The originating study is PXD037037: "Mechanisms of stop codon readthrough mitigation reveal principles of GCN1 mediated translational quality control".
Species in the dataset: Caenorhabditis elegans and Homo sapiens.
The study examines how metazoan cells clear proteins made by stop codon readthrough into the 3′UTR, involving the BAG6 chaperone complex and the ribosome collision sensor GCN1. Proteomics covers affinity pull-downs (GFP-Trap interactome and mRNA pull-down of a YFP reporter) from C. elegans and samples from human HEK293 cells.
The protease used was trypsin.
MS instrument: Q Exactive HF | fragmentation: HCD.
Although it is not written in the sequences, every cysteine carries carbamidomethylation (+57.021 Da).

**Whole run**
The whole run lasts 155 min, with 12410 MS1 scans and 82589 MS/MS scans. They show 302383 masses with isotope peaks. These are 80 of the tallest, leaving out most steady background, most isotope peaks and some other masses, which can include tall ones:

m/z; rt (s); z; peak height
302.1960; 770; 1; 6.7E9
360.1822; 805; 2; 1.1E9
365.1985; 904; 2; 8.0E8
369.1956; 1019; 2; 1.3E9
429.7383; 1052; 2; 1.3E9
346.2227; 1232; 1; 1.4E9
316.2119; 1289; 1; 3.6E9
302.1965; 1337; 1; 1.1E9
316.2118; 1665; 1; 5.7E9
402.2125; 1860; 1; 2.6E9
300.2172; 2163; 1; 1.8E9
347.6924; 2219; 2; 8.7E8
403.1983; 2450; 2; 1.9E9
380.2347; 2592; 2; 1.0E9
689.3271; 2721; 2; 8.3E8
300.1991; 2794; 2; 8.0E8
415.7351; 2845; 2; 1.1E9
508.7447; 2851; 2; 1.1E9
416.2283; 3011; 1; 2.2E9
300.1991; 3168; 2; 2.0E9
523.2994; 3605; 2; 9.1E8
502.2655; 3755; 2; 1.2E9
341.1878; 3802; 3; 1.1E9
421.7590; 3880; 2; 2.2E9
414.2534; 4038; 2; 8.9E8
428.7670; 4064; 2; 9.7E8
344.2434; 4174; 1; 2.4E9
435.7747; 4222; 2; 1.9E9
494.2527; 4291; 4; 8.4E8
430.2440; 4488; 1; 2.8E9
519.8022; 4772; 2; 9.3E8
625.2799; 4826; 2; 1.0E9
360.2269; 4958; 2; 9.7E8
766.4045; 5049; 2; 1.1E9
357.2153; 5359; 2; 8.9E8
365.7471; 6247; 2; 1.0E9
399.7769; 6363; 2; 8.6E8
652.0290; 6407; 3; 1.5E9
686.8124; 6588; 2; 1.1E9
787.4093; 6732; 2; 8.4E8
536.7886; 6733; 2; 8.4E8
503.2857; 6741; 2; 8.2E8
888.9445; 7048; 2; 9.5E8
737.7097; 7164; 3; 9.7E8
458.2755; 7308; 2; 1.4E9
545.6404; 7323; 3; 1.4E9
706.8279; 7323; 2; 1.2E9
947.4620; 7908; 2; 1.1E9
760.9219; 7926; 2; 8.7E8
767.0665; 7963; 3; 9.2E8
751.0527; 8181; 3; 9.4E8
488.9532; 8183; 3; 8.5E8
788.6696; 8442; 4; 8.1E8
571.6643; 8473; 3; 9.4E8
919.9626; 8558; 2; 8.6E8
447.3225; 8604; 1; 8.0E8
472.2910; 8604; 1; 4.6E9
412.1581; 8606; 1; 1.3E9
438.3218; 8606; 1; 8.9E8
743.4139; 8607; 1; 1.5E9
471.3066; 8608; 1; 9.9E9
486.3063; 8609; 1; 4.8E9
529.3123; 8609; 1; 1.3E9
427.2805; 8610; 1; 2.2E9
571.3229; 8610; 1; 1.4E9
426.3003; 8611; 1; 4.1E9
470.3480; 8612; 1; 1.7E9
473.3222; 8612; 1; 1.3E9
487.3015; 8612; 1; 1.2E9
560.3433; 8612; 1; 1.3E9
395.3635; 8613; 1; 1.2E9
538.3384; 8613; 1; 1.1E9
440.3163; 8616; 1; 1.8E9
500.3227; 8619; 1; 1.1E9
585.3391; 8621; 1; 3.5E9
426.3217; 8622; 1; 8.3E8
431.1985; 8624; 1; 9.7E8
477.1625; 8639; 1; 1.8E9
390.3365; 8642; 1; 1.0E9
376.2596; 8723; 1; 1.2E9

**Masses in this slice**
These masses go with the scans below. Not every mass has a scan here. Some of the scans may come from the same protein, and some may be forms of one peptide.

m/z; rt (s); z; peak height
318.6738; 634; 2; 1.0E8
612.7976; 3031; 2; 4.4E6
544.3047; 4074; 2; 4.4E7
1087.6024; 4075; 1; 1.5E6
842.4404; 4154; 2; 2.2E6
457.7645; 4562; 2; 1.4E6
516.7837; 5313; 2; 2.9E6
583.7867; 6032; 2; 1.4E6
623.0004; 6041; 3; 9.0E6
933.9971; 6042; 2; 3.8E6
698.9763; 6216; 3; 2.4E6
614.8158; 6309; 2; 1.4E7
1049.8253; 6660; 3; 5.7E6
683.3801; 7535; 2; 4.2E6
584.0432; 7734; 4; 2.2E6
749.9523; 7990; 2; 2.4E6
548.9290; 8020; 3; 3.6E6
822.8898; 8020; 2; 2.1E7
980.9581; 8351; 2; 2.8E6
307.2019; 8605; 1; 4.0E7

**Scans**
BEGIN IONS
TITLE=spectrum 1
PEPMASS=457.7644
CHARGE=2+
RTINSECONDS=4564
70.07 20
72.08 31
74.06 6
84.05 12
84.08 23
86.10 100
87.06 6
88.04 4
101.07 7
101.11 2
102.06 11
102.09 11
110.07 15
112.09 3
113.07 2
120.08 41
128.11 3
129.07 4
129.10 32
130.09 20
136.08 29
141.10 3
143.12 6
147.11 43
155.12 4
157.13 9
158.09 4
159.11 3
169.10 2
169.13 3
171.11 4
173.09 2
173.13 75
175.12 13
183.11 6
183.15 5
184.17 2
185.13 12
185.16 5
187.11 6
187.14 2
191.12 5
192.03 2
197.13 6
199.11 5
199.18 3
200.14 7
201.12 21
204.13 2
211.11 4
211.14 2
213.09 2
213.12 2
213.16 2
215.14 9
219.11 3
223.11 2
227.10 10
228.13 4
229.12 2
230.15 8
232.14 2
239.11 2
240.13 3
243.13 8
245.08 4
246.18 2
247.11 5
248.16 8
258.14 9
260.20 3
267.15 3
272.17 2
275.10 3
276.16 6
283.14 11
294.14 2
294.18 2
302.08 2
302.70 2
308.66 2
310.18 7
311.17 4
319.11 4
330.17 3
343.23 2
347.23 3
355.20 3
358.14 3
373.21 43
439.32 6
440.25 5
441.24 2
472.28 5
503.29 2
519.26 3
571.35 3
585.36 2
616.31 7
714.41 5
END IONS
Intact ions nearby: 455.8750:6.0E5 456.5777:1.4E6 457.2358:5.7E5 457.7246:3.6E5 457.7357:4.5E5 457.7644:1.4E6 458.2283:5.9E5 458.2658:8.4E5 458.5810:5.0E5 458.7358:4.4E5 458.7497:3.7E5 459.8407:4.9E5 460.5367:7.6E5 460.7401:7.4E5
Peptide: SLEVIPEK 90%
From: Inactive phospholipase C-like protein 2 (PLCL2, Q9UPR0, Homo sapiens)
What each peak is:
70.07: imm(P)
72.08: imm(V)
84.05: imm(E-H2O)
84.08: imm(K-NH3)
86.10: imm(L/I)
101.11: imm(K)
102.06: imm(E)
129.10: y1-H2O
130.09: y1-NH3
147.11: y1
173.13: a2
183.11: b2-H2O
183.15: int IP-CO
185.16: int VI-CO
199.11: int PE-CO
201.12: b2
211.14: int IP
213.16: int VI
215.14: int LE-CO
227.10: int PE
243.13: int LE
258.14: y2-H2O
276.16: y2
330.17: b3
355.20: y3-H2O
373.21: y3
585.36: y5
714.41: y6

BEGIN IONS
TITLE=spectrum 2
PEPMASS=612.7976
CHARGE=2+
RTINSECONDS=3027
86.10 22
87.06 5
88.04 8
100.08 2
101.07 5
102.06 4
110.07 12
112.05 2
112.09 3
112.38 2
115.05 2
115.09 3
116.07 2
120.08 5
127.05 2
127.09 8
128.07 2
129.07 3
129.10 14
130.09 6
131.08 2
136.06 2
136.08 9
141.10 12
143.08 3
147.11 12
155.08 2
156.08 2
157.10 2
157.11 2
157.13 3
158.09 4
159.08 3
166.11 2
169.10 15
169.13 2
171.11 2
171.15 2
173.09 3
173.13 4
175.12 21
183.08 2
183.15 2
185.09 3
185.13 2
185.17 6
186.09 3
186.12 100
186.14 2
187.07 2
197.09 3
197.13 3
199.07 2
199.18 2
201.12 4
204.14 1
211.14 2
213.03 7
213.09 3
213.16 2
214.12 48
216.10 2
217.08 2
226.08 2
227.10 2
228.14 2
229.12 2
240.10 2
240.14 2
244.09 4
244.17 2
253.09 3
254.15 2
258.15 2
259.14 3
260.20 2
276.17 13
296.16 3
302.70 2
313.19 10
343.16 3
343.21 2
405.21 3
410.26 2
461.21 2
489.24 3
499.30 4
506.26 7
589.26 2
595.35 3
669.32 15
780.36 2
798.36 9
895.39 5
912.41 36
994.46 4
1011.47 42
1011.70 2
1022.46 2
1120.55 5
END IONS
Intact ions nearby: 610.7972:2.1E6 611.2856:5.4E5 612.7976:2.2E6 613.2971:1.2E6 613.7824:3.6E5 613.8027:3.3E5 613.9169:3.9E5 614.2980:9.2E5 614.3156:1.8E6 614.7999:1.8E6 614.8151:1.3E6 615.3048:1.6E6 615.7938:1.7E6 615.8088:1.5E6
Peptide: NVVNEYTETR 99%
From: Kinetochore protein Nuf2 homolog (him-10, Q21952)
What each peak is:
87.06: a1
102.06: imm(E)
112.09: imm(R-NH3)
136.08: imm(Y)
157.11: y1-H2O
158.09: y1-NH3
175.12: y1
186.12: a2
197.09: b2-NH3
214.12: b2
216.10: int NE-CO
226.08: int NE-H2O
244.09: int NE
259.14: y2-NH3
276.17: y2
296.16: b3-NH3
313.19: b3
343.16: int VNE
405.21: y3
506.26: y4
669.32: y5
798.36: y6
895.39: y7-NH3
912.41: y7
994.46: y8-NH3
1011.47: y8

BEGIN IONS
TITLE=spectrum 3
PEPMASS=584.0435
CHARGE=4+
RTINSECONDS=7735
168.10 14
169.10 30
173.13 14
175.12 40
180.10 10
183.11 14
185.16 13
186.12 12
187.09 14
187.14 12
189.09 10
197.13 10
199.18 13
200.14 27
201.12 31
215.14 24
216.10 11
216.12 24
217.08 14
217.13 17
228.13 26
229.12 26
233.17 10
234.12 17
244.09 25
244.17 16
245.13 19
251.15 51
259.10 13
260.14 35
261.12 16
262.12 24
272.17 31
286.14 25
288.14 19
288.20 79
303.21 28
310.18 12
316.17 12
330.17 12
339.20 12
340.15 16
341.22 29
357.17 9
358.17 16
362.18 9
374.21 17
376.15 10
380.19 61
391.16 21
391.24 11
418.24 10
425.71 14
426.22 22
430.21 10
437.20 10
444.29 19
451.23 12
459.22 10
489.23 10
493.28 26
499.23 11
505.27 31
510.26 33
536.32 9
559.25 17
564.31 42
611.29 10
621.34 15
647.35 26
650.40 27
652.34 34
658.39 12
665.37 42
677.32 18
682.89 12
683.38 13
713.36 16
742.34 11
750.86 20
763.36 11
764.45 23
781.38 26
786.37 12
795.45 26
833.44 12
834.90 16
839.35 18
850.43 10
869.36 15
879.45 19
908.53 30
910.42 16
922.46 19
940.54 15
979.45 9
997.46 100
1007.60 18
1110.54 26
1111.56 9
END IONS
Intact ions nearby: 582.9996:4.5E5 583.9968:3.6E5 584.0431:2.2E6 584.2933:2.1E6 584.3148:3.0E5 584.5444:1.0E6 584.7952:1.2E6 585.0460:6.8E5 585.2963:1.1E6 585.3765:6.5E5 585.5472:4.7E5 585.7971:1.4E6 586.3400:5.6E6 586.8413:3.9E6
Peptide: LHELATPAFNEISEEFSDRK 99%
From: Kinetochore protein Nuf2 homolog (him-10, Q21952)
What each peak is:
169.10: y4^3
251.15: b2
303.21: y2
316.17: int PAF
357.17: int NEI
362.18: b3-H2O
380.19: b3
418.24: y3
430.21: int PAFN
451.23: int HELA
493.28: b4
499.23: y8^2
505.27: y4
536.32: a5
559.25: int PAFNE
564.31: b5
611.29: y10-H2O^2
647.35: b6-H2O
652.34: y5
665.37: b6
677.32: y11^2
742.34: y12-NH3^2
750.86: y12^2
781.38: y6
786.37: y13^2
833.44: b8
834.90: y14^2
910.42: y7
979.45: y8-H2O
997.46: y8
1110.54: y9

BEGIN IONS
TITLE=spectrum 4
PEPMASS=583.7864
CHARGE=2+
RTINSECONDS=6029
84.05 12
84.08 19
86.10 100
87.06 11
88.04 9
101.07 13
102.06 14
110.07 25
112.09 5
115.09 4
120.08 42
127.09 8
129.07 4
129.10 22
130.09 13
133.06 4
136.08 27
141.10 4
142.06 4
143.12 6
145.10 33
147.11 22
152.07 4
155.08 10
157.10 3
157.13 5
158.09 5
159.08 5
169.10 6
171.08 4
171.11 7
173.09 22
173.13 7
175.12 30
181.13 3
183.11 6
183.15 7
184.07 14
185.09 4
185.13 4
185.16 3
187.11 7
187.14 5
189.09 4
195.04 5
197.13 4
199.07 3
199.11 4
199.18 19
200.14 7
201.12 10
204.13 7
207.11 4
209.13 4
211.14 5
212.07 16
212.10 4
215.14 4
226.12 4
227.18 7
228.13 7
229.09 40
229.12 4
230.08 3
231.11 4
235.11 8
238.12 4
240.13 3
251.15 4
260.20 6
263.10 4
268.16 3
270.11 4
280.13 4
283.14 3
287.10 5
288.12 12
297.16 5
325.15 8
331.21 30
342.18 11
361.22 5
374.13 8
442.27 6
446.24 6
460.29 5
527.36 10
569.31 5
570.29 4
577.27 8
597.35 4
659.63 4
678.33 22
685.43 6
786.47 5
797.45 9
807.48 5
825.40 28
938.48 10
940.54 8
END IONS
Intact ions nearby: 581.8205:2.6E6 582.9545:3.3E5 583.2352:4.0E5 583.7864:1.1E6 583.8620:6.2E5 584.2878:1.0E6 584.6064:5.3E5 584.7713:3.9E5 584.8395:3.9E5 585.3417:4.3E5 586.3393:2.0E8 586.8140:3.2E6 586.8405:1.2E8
Peptide: NNLFTMDGVR 99%
From: Sec1 family domain-containing protein 1 (sly-1, Q20364)
What each peak is:
86.10: imm(L/I)
87.06: a1
88.04: imm(D)
112.09: imm(R-NH3)
120.08: imm(F)
158.09: y1-NH3
175.12: y1
212.07: b2-NH3
229.09: b2
325.15: b3-NH3
331.21: y3
342.18: b3
446.24: y4
577.27: y5
678.33: y6
825.40: y7
938.48: y8

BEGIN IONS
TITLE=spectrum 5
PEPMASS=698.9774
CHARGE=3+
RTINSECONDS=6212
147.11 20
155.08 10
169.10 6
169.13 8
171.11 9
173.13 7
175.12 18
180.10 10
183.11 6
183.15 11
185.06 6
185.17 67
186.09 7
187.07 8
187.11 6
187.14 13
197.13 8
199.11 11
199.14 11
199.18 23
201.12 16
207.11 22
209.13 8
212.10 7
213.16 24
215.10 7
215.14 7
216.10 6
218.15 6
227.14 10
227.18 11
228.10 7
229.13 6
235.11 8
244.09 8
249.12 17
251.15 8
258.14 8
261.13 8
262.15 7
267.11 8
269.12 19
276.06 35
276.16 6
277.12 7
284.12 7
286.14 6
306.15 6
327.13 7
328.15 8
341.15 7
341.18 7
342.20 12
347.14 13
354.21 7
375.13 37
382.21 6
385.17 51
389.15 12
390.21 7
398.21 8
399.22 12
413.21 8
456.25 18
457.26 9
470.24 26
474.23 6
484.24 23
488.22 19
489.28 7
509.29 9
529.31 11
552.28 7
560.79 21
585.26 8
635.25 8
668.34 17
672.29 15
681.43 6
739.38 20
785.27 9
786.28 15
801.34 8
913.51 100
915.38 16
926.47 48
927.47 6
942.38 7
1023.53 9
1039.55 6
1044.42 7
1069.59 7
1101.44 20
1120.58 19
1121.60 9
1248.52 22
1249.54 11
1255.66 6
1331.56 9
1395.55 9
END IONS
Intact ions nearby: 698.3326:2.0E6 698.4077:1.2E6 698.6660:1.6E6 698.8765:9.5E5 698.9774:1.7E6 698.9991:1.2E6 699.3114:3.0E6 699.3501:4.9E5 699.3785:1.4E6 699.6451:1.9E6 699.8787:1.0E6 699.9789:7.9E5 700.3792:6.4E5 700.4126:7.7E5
Peptide: VLCDVIM[Oxidation]FGENESDGHEK 99%
From: 26S proteasome non-ATPase regulatory subunit 4 (rpn-10, O61742)
What each peak is:
147.11: y1
185.17: a2
207.11: y3^2
213.16: b2
258.14: y2-H2O
276.16: y2
375.13: int CDV
389.15: int LCD
413.21: y3
470.24: y4
488.22: b4
585.26: y5
672.29: y6
801.34: y7
915.38: y8
1044.42: y9
1101.44: y10
1248.52: y11
1331.56: y12-CH4SO
1395.55: y12

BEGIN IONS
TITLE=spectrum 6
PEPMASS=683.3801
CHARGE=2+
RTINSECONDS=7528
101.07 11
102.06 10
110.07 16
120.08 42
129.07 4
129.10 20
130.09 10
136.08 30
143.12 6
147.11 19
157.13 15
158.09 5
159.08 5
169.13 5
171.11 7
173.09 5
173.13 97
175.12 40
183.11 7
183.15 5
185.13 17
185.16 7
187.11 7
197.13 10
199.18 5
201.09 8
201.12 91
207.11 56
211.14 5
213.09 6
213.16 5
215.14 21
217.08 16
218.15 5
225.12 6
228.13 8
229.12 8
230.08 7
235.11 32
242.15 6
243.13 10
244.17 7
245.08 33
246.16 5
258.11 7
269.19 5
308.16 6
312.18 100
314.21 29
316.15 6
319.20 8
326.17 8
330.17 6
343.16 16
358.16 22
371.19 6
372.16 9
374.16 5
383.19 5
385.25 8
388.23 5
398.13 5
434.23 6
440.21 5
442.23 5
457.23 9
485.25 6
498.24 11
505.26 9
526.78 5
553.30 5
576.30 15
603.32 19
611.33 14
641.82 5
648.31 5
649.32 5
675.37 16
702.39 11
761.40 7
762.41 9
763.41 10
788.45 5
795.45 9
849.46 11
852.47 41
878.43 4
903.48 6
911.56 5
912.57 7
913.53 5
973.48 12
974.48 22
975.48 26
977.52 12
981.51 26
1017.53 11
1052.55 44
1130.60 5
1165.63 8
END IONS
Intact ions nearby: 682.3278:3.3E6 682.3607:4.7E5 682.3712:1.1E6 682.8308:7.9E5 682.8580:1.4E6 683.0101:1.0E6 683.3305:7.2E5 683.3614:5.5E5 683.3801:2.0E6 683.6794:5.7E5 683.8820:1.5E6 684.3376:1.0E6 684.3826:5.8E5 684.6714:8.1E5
Peptide: SLIAEGLALADHR 99%
From: Staphylococcal nuclease domain-containing protein 1 (tsn-1, Q19328)
What each peak is:
102.06: imm(E)
110.07: imm(H)
158.09: y1-NH3
173.13: a2
175.12: y1
183.11: b2-H2O
201.12: b2
242.15: int GLA
258.11: int AEG
312.18: y2
314.21: b3
371.19: int IAEG
385.25: b4
498.24: y4
526.78: y10^2
553.30: b6-H2O
611.33: y5
795.45: y7
852.47: y8
981.51: y9
1052.55: y10
1165.63: y11
Probable second peptide in the scan: SFINDIVAADTAK, charge 2, m/z 682.86; its peaks: y1 147.11, y2 218.15, b2 235.11, y3 319.20, y4 434.23, y5 505.26, y6 576.30, y7 675.37, y8 788.45, y9 903.48, y10 1017.53, y11 1130.60

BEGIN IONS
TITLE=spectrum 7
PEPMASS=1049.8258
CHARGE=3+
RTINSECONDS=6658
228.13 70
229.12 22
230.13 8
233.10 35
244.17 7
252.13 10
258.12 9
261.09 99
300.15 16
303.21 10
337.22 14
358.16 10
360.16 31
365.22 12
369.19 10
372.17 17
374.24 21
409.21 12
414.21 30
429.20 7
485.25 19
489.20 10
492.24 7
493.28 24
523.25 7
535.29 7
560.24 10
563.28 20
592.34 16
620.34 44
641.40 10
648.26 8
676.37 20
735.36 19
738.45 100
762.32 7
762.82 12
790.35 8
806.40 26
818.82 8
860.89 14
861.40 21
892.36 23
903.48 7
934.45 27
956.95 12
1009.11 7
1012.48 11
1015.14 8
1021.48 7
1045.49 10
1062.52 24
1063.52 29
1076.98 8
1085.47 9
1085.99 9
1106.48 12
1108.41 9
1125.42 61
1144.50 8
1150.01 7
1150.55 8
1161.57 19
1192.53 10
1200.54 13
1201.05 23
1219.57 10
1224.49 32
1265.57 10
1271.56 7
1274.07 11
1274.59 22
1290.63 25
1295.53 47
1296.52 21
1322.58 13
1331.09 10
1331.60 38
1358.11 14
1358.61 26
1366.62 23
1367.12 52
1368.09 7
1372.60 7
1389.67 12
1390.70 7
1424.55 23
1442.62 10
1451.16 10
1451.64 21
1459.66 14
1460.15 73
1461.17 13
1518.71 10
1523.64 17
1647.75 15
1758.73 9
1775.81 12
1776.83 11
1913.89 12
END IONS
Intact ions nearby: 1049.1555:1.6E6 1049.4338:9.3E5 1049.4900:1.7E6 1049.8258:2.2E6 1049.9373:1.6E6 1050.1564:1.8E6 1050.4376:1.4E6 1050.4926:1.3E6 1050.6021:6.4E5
Peptide: NIWANFTEEQHQEEVEVQQADTSERK isolated at M+2 95%
From: Staphylococcal nuclease domain-containing protein 1 (tsn-1, Q19328)
What each peak is:
228.13: b2
303.21: y2
358.16: int EEV
372.17: int WAN
414.21: b3
485.25: b4
523.25: y9-NH3^2
620.34: y5
735.36: y6
806.40: y7
934.45: y8
956.95: y16^2
1012.48: y17-NH3^2
1045.49: y9-NH3
1062.52: y9
1063.52: y9 iso1
1076.98: y18-NH3^2
1106.48: b18^2
1150.01: y19^2
1161.57: y10
1200.54: y20^2
1201.05: y20^2 iso1
1265.57: y21-NH3^2
1274.07: y21^2
1290.63: y11
1322.58: y22-NH3^2
1331.09: y22^2
1358.11: y23-NH3^2
1358.61: y23-NH3^2 iso1
1366.62: y23^2
1367.12: y23^2 iso1
1389.67: y12
1451.16: y24-NH3^2
1459.66: y24^2
1460.15: y24^2 iso1
1518.71: y13
1647.75: y14
1775.81: y15

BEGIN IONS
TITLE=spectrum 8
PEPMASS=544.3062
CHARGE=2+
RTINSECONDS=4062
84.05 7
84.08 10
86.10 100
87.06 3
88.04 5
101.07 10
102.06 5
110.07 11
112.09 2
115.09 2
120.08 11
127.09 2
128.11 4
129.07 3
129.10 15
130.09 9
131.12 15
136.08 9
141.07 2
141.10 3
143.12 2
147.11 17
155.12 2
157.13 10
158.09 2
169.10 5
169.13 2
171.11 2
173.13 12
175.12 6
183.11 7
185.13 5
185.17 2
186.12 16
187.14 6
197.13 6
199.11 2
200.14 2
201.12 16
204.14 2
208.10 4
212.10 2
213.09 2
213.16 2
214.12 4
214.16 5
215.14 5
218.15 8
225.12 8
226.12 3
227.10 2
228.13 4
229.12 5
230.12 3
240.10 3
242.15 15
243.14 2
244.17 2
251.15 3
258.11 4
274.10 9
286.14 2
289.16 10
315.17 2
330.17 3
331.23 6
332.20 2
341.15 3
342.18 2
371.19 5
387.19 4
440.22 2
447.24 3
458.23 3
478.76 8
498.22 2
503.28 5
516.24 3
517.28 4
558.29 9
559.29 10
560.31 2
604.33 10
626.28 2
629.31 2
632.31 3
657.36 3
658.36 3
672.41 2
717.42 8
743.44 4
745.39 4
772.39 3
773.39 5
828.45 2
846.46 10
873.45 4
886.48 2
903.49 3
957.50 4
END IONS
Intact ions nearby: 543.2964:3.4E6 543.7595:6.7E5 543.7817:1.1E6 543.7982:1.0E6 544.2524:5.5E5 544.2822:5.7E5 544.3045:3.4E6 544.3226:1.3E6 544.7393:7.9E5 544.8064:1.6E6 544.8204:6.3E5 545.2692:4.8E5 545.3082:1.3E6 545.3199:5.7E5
Peptide: IQEITGDLAK 99%
From: Staphylococcal nuclease domain-containing protein 1 (tsn-1, Q19328)
What each peak is:
84.05: imm(E-H2O)
84.08: imm(K-NH3)
86.10: imm(L/I)
88.04: imm(D)
101.07: imm(Q)
102.06: imm(E)
129.10: y1-H2O
130.09: y1-NH3
147.11: y1
200.14: y2-H2O
201.12: y2-NH3
214.16: a2
218.15: y2
225.12: b2-NH3
242.15: b2
274.10: int TGD
286.14: int GDL
331.23: y3
371.19: b3
387.19: int ITGD
478.76: y9-H2O^2
503.28: y5
604.33: y6
717.42: y7
828.45: y8-H2O
846.46: y8

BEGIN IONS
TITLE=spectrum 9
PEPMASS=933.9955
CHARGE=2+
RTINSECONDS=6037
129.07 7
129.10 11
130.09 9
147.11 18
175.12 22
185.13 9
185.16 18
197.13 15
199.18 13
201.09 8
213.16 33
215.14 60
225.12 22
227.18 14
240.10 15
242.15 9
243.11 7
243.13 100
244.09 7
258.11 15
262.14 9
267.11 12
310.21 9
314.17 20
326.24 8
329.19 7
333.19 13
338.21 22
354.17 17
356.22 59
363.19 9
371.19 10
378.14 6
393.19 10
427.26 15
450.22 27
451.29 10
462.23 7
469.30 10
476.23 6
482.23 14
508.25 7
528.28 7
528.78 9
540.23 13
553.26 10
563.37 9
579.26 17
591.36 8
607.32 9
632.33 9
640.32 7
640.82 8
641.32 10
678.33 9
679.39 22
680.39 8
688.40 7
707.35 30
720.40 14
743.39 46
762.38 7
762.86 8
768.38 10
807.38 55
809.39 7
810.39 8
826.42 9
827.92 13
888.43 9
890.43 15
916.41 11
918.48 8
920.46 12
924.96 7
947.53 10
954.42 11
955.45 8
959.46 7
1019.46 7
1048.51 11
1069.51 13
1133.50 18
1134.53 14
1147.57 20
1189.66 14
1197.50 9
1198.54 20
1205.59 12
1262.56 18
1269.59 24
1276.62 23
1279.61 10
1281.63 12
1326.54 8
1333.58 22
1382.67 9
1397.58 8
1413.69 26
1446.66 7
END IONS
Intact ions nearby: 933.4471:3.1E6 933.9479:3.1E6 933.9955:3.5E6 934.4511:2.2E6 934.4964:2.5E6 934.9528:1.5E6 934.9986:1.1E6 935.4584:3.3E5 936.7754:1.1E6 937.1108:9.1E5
Peptide: LVLQHEVQLEVESTDK 99%
From: Staphylococcal nuclease domain-containing protein 1 (tsn-1, Q19328)
What each peak is:
129.10: y1-H2O
130.09: y1-NH3
147.11: y1
185.16: a2
213.16: b2
262.14: y2
326.24: b3
363.19: y3
371.19: int QLE
450.22: y4
508.25: int LQHE
563.37: a5
579.26: y5
591.36: b5
678.33: y6
707.35: y12^2
720.40: b6
762.38: y13-H2O^2
762.86: y13-NH3^2
807.38: y7
827.92: y14^2
920.46: y8
947.53: b8
1048.51: y9
1147.57: y10
1189.66: b10
1276.62: y11
1413.69: y12

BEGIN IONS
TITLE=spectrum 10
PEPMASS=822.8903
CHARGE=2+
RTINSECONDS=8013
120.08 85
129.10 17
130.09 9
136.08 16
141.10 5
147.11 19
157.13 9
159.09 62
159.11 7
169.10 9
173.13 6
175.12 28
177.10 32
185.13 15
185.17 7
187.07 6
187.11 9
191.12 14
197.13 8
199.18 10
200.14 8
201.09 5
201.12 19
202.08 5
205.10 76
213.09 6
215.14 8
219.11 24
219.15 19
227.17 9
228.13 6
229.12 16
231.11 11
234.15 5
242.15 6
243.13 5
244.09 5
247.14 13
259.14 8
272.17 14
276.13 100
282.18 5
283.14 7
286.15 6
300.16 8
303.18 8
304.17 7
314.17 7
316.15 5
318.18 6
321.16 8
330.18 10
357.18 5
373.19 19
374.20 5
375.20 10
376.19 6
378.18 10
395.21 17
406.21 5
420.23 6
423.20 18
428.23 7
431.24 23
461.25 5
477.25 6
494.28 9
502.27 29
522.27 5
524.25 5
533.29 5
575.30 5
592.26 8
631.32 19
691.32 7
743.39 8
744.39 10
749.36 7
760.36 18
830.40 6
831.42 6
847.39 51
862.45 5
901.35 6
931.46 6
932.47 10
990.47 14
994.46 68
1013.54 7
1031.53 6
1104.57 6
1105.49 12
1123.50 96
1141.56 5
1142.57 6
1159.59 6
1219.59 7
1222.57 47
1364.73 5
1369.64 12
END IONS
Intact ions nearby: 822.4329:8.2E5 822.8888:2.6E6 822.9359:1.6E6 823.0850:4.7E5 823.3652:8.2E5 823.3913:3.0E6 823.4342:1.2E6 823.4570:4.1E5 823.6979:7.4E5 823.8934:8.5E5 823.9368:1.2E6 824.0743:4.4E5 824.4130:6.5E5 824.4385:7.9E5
Peptide: GFAFVEFSEEAGAQR 99%
From: RRM domain-containing protein (CELE_R06C1.4, O62337)
What each peak is:
120.08: imm(F)
175.12: y1
177.10: a2
191.12: int FA-CO
201.09: int EA
201.12: int VE-CO
205.10: b2
219.11: int FA
219.15: int FV-CO
229.12: int VE
247.14: int FV
276.13: b3
286.15: y2-NH3
303.18: y2
318.18: int AFV
376.19: int FVE
395.21: a4
423.20: b4
431.24: y4
494.28: a5
502.27: y5
522.27: b5
631.32: y6
760.36: y7
847.39: y8
994.46: y9
1105.49: y10-H2O
1123.50: y10
1222.57: y11
1369.64: y12
Probable second peptide in the scan: SVWIQVTSPANWQK, charge 2, m/z 822.43; its peaks: y1 147.11, b2 187.11, b3 373.19, y3 461.25, y6 743.39, y8 931.46

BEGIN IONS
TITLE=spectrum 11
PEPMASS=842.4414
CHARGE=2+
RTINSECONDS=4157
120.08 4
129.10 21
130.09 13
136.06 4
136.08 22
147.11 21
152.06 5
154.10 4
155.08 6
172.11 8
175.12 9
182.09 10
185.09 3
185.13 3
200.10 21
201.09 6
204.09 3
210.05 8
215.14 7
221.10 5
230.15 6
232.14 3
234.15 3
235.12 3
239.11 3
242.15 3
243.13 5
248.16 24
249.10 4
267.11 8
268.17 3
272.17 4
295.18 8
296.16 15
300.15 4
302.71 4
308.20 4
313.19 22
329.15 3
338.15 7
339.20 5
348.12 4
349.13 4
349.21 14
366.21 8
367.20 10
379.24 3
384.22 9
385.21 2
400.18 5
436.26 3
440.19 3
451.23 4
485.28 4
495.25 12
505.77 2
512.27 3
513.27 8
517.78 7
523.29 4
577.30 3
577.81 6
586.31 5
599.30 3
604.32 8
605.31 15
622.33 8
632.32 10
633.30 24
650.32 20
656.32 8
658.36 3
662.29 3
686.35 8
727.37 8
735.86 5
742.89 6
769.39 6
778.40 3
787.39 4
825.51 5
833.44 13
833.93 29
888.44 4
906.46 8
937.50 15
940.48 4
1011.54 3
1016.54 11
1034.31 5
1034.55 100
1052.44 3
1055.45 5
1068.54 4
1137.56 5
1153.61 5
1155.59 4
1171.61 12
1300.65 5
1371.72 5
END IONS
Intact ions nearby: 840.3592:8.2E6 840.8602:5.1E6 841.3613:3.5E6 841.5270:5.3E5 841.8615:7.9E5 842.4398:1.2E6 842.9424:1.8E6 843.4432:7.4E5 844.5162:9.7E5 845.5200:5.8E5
Peptide: QALAEHPPLAGSYTTK 99%
From: Staphylococcal nuclease domain-containing protein 1 (tsn-1, Q19328)
What each peak is:
129.10: y1-H2O
130.09: y1-NH3
136.08: imm(Y)
147.11: y1
172.11: a2
182.09: b2-H2O
185.13: int AL
200.10: b2
201.09: int AE
230.15: y2-H2O
235.12: int HP
239.11: int EH-CO
242.15: int LAG
248.16: y2
249.10: int EH-H2O
267.11: int EH
295.18: b3-H2O
296.16: b3-NH3
308.20: int PPL
313.19: b3
338.15: int AEH
339.20: int PLAG
349.21: y3
366.21: b4-H2O
367.20: b4-NH3
379.24: int PPLA
384.22: b4
451.23: int LAEH
485.28: a5
495.25: b5-H2O
505.77: b10-H2O^2
512.27: y4
513.27: b5
517.78: y10^2
523.29: int PPLAGS
577.30: y11-H2O^2
577.81: b12-H2O^2
586.31: y11^2
599.30: y5
622.33: a6
632.32: b6-H2O
633.30: b6-NH3
650.32: b6
656.32: y6
686.35: y13^2
727.37: y7
742.89: y14^2
769.39: b15^2
778.40: y15^2
833.44: prec-H2O^2
833.93: prec-NH3^2
937.50: y9
940.48: b9-NH3
1011.54: b10-NH3
1016.54: y10-H2O
1034.55: y10
1068.54: b11-NH3
1153.61: y11-H2O
1155.59: b12-NH3
1171.61: y11
1300.65: y12

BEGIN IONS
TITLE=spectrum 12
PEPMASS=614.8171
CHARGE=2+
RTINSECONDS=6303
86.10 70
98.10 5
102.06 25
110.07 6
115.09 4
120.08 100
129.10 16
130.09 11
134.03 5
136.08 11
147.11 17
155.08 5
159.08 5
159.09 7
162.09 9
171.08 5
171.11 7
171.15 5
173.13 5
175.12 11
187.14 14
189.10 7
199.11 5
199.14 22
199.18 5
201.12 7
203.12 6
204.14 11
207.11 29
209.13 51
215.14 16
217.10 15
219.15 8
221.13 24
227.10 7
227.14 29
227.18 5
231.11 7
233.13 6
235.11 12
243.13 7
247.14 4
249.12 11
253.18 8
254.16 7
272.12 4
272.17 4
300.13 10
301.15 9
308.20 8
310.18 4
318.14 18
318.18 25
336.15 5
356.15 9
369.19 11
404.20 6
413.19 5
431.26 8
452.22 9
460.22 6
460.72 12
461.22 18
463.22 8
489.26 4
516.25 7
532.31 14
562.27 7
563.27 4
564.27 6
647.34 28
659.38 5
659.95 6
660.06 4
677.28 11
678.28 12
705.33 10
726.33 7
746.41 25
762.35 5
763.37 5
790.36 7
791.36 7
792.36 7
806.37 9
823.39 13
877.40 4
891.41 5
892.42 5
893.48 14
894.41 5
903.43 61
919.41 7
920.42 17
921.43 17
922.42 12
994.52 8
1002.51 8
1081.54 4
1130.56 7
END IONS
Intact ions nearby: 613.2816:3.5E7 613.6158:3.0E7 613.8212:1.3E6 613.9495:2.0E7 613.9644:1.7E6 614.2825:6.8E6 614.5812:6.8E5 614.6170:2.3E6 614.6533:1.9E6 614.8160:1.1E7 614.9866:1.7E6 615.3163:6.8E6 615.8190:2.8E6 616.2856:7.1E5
Peptide: FSTFVDTLNGK 99%
From: 26S proteasome non-ATPase regulatory subunit 4 (rpn-10, O61742)
What each peak is:
86.10: imm(L/I)
120.08: imm(F)
129.10: y1-H2O
130.09: y1-NH3
147.11: y1
204.14: y2
207.11: a2
217.10: b2-H2O
235.11: b2
301.15: y3-NH3
318.14: b3-H2O
318.18: y3
336.15: b3
431.26: y4
463.22: int TFVD
489.26: y9-NH3^2
532.31: y5
647.34: y6
746.41: y7
893.48: y8
994.52: y9
1081.54: y10

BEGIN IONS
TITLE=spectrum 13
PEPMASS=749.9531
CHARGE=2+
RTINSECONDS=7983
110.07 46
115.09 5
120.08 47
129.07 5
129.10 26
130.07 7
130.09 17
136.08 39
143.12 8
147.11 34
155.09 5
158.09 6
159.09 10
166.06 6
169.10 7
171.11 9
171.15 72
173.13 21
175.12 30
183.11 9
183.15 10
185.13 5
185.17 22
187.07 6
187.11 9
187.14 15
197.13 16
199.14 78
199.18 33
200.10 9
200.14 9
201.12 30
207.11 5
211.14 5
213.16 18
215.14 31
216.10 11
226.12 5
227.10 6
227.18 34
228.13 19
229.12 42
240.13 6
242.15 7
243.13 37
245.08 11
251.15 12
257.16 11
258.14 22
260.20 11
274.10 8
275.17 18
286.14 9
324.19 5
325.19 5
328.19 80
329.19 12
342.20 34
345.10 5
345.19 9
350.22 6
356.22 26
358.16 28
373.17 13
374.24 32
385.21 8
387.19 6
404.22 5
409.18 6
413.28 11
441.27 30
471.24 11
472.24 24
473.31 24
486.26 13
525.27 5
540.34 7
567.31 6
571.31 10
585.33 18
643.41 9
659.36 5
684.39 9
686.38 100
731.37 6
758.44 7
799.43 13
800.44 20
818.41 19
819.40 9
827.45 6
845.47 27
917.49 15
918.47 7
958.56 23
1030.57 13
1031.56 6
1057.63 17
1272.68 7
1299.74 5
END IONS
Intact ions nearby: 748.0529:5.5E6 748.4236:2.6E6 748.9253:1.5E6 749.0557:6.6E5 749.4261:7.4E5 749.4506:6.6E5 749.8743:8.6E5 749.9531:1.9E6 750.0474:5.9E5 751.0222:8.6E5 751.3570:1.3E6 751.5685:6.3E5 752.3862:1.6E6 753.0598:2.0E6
Peptide: VVEIVLSDAVVVQK isolated at M+1 99%
From: Staphylococcal nuclease domain-containing protein 1 (tsn-1, Q19328)
What each peak is:
129.10: y1-H2O
130.09: y1-NH3
147.11: y1
171.15: a2
199.14: b2
257.16: y2-H2O
258.14: y2-NH3
274.10: int SDA
275.17: y2
286.14: int DAV
324.19: int VEI-H2O
328.19: b3
342.20: int VEI
373.17: int SDAV
374.24: y3
385.21: int DAVV
387.19: int LSDA
413.28: a4
441.27: b4
473.31: y4
540.34: b5
643.41: y6
758.44: y7
845.47: y8
958.56: y9
1057.63: y10
1299.74: y12

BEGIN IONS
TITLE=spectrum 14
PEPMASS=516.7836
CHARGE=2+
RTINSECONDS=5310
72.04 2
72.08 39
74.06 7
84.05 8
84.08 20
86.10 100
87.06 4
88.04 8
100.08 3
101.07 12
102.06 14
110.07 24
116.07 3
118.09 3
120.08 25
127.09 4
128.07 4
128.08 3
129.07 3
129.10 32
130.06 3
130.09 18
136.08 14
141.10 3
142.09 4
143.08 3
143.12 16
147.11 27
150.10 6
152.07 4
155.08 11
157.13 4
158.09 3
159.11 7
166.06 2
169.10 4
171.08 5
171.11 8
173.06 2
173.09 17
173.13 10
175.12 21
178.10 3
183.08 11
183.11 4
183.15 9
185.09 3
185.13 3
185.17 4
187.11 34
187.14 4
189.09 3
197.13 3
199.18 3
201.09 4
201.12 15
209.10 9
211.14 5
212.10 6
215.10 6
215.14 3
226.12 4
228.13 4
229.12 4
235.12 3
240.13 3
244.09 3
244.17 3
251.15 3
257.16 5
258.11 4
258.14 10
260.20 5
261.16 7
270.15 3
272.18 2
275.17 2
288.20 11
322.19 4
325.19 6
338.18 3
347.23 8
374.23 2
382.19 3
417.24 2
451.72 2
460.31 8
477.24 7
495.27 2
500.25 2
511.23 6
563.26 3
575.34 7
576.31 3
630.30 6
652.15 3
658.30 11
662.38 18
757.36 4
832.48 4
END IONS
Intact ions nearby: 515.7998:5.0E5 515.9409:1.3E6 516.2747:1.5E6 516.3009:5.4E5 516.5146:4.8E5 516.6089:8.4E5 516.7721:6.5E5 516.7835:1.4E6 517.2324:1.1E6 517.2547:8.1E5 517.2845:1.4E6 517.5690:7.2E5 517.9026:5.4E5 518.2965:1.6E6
Peptide: none found

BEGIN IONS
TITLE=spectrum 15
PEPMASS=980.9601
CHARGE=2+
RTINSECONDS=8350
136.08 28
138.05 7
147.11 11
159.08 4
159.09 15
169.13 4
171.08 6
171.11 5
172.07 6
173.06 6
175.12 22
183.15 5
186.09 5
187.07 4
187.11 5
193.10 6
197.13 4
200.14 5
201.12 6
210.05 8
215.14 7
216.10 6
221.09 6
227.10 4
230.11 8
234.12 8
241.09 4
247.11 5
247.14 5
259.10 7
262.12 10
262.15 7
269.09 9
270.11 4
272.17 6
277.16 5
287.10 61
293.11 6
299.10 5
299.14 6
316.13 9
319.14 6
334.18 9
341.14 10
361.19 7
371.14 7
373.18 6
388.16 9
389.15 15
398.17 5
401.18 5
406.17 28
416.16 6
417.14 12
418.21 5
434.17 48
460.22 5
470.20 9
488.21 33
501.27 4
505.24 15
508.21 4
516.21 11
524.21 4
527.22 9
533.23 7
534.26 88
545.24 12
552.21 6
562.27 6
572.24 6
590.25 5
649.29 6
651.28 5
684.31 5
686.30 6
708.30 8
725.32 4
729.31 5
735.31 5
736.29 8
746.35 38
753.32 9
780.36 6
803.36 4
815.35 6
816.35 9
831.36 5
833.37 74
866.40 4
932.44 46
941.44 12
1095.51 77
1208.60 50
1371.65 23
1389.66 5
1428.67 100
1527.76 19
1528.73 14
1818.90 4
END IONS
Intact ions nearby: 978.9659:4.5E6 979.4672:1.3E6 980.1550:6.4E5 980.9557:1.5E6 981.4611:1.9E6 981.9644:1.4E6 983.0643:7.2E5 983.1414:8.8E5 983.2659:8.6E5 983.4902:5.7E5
Peptide: N[Deamidated]GNFVGYLYVSPDGNTSR 70%; alternatively NGN[Deamidated]FVGYLYVSPDGNTSR 25%
The peaks do not settle the modification site.
From: Staphylococcal nuclease domain-containing protein 1 (tsn-1, Q19328)
What each peak is, taking the likeliest candidate:
136.08: imm(Y)
172.07: int GN
173.06: b2
175.12: y1
187.11: int VS
193.10: int GY-CO
216.10: int NT
221.09: int GY
234.12: int NF-CO
247.14: int FV
259.10: a3
262.12: int NF
262.15: y2
269.09: b3-H2O
277.16: int YL
287.10: b3
319.14: int GNF
334.18: int GYL
361.19: int NFV
406.17: a4
416.16: b4-H2O
417.14: b4-NH3
418.21: int GNFV
434.17: b4
460.22: y4-NH3
505.24: a5
516.21: b5-NH3
533.23: b5
534.26: y5
649.29: y6
725.32: a7
729.31: y7-NH3
735.31: b7-H2O
736.29: b7-NH3
746.35: y7
753.32: b7
816.35: y8-NH3
833.37: y8
866.40: b8
932.44: y9
1095.51: y10
1208.60: y11
1371.65: y12
1428.67: y13
1527.76: y14

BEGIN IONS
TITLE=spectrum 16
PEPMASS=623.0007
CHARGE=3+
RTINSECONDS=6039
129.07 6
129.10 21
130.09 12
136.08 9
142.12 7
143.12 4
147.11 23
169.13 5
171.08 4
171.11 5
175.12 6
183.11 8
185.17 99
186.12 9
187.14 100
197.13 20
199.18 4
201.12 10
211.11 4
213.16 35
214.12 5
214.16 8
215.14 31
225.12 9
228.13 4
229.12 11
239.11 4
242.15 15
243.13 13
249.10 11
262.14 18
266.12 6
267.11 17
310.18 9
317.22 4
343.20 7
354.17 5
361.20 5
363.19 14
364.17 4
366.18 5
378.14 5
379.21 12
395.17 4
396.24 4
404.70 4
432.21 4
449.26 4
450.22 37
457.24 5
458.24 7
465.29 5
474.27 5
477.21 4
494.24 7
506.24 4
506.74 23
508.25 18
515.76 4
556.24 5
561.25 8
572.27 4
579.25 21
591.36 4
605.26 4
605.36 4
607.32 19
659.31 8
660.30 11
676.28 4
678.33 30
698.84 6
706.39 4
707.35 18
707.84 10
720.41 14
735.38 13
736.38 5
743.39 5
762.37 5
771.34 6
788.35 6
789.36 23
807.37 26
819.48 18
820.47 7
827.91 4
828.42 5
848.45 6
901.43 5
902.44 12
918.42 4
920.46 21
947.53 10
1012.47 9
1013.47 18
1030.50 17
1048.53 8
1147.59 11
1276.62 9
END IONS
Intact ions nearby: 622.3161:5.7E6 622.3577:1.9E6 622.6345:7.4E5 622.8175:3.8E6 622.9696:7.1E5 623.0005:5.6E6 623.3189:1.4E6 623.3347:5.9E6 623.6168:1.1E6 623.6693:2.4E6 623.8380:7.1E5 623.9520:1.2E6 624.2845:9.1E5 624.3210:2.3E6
The same neutral mass as scan 9, in a different charge state and at about the same time. Recurring here: that scan's y6, y7, y8, y9, y10, y11, y12^2 and y14^2.
Peptide: LVLQHEVQLEVESTDK 99%
From: Staphylococcal nuclease domain-containing protein 1 (tsn-1, Q19328)
What each peak is:
129.10: y1-H2O
130.09: y1-NH3
147.11: y1
185.17: a2
201.12: int EV-CO
211.11: int EV-H2O
213.16: b2
214.16: int LQ-CO
225.12: int LE-H2O
228.13: int VQ
229.12: int EV
239.11: int HE-CO
242.15: int LQ
243.13: int LE
249.10: int HE-H2O
262.14: y2
266.12: int QH
267.11: int HE
363.19: y3
366.18: int HEV
379.21: int LQH
395.17: int QHE
432.21: y4-H2O
450.22: y4
474.27: b8^2
494.24: int QHEV
508.25: int LQHE
515.76: y9-H2O^2
561.25: y5-H2O
579.25: y5
591.36: b5
678.33: y6
698.84: y12-NH3^2
707.35: y12^2
720.41: b6
762.37: y13-H2O^2
789.36: y7-H2O
807.37: y7
819.48: b7
827.91: y14^2
828.42: y14^2 iso1
902.44: y8-H2O
920.46: y8
947.53: b8
1030.50: y9-H2O
1048.53: y9
1147.59: y10
1276.62: y11
Probable second peptide in the scan: TIQIESDFYK, charge 2, m/z 622.32; its peaks: b2 215.14, y2 310.18, b3 343.20, y3 457.24, y4 572.27, y5 659.31, y6 788.35, y7 901.43

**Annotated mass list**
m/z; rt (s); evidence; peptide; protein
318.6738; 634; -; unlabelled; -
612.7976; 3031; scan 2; NVVNEYTETR; him-10
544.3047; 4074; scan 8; IQEITGDLAK; tsn-1
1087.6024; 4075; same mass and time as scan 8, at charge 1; IQEITGDLAK; tsn-1
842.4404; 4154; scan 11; QALAEHPPLAGSYTTK; tsn-1
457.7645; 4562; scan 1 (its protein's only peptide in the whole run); SLEVIPEK; PLCL2 (rests on one peptide)
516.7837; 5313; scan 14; unlabelled; -
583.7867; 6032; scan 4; NNLFTMDGVR; sly-1
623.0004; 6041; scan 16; LVLQHEVQLEVESTDK; tsn-1
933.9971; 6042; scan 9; LVLQHEVQLEVESTDK; tsn-1
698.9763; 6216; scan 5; VLCDVIM[Oxidation]FGENESDGHEK; rpn-10
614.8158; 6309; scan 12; FSTFVDTLNGK; rpn-10
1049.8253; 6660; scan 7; NIWANFTEEQHQEEVEVQQADTSERK isolated at M+2; tsn-1
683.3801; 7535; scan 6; SLIAEGLALADHR; tsn-1
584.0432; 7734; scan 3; LHELATPAFNEISEEFSDRK; him-10
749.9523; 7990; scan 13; VVEIVLSDAVVVQK isolated at M+1; tsn-1
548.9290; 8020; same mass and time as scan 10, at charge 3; GFAFVEFSEEAGAQR; RRM domain-containing protein (O62337)
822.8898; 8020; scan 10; GFAFVEFSEEAGAQR; RRM domain-containing protein (O62337)
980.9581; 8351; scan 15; N[Deamidated]GNFVGYLYVSPDGNTSR (site uncertain); tsn-1
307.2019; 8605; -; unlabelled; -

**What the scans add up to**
- Scans 2 and 3: 2 peptides of Kinetochore protein Nuf2 homolog (him-10, Q21952). These scans cover residues 129-148 and 195-204 of its 490 residues.
- Scans 5 and 12: 2 peptides of 26S proteasome non-ATPase regulatory subunit 4 (rpn-10, O61742). These scans cover residues 137-165 of its 346 residues.
- Scans 6, 7, 8, 9, 11, 13, 15 and 16: 7 peptides of Staphylococcal nuclease domain-containing protein 1 (tsn-1, Q19328). These scans cover residues 347-360, 503-512, 589-622, 664-689, 727-742 and 865-877 of its 914 residues.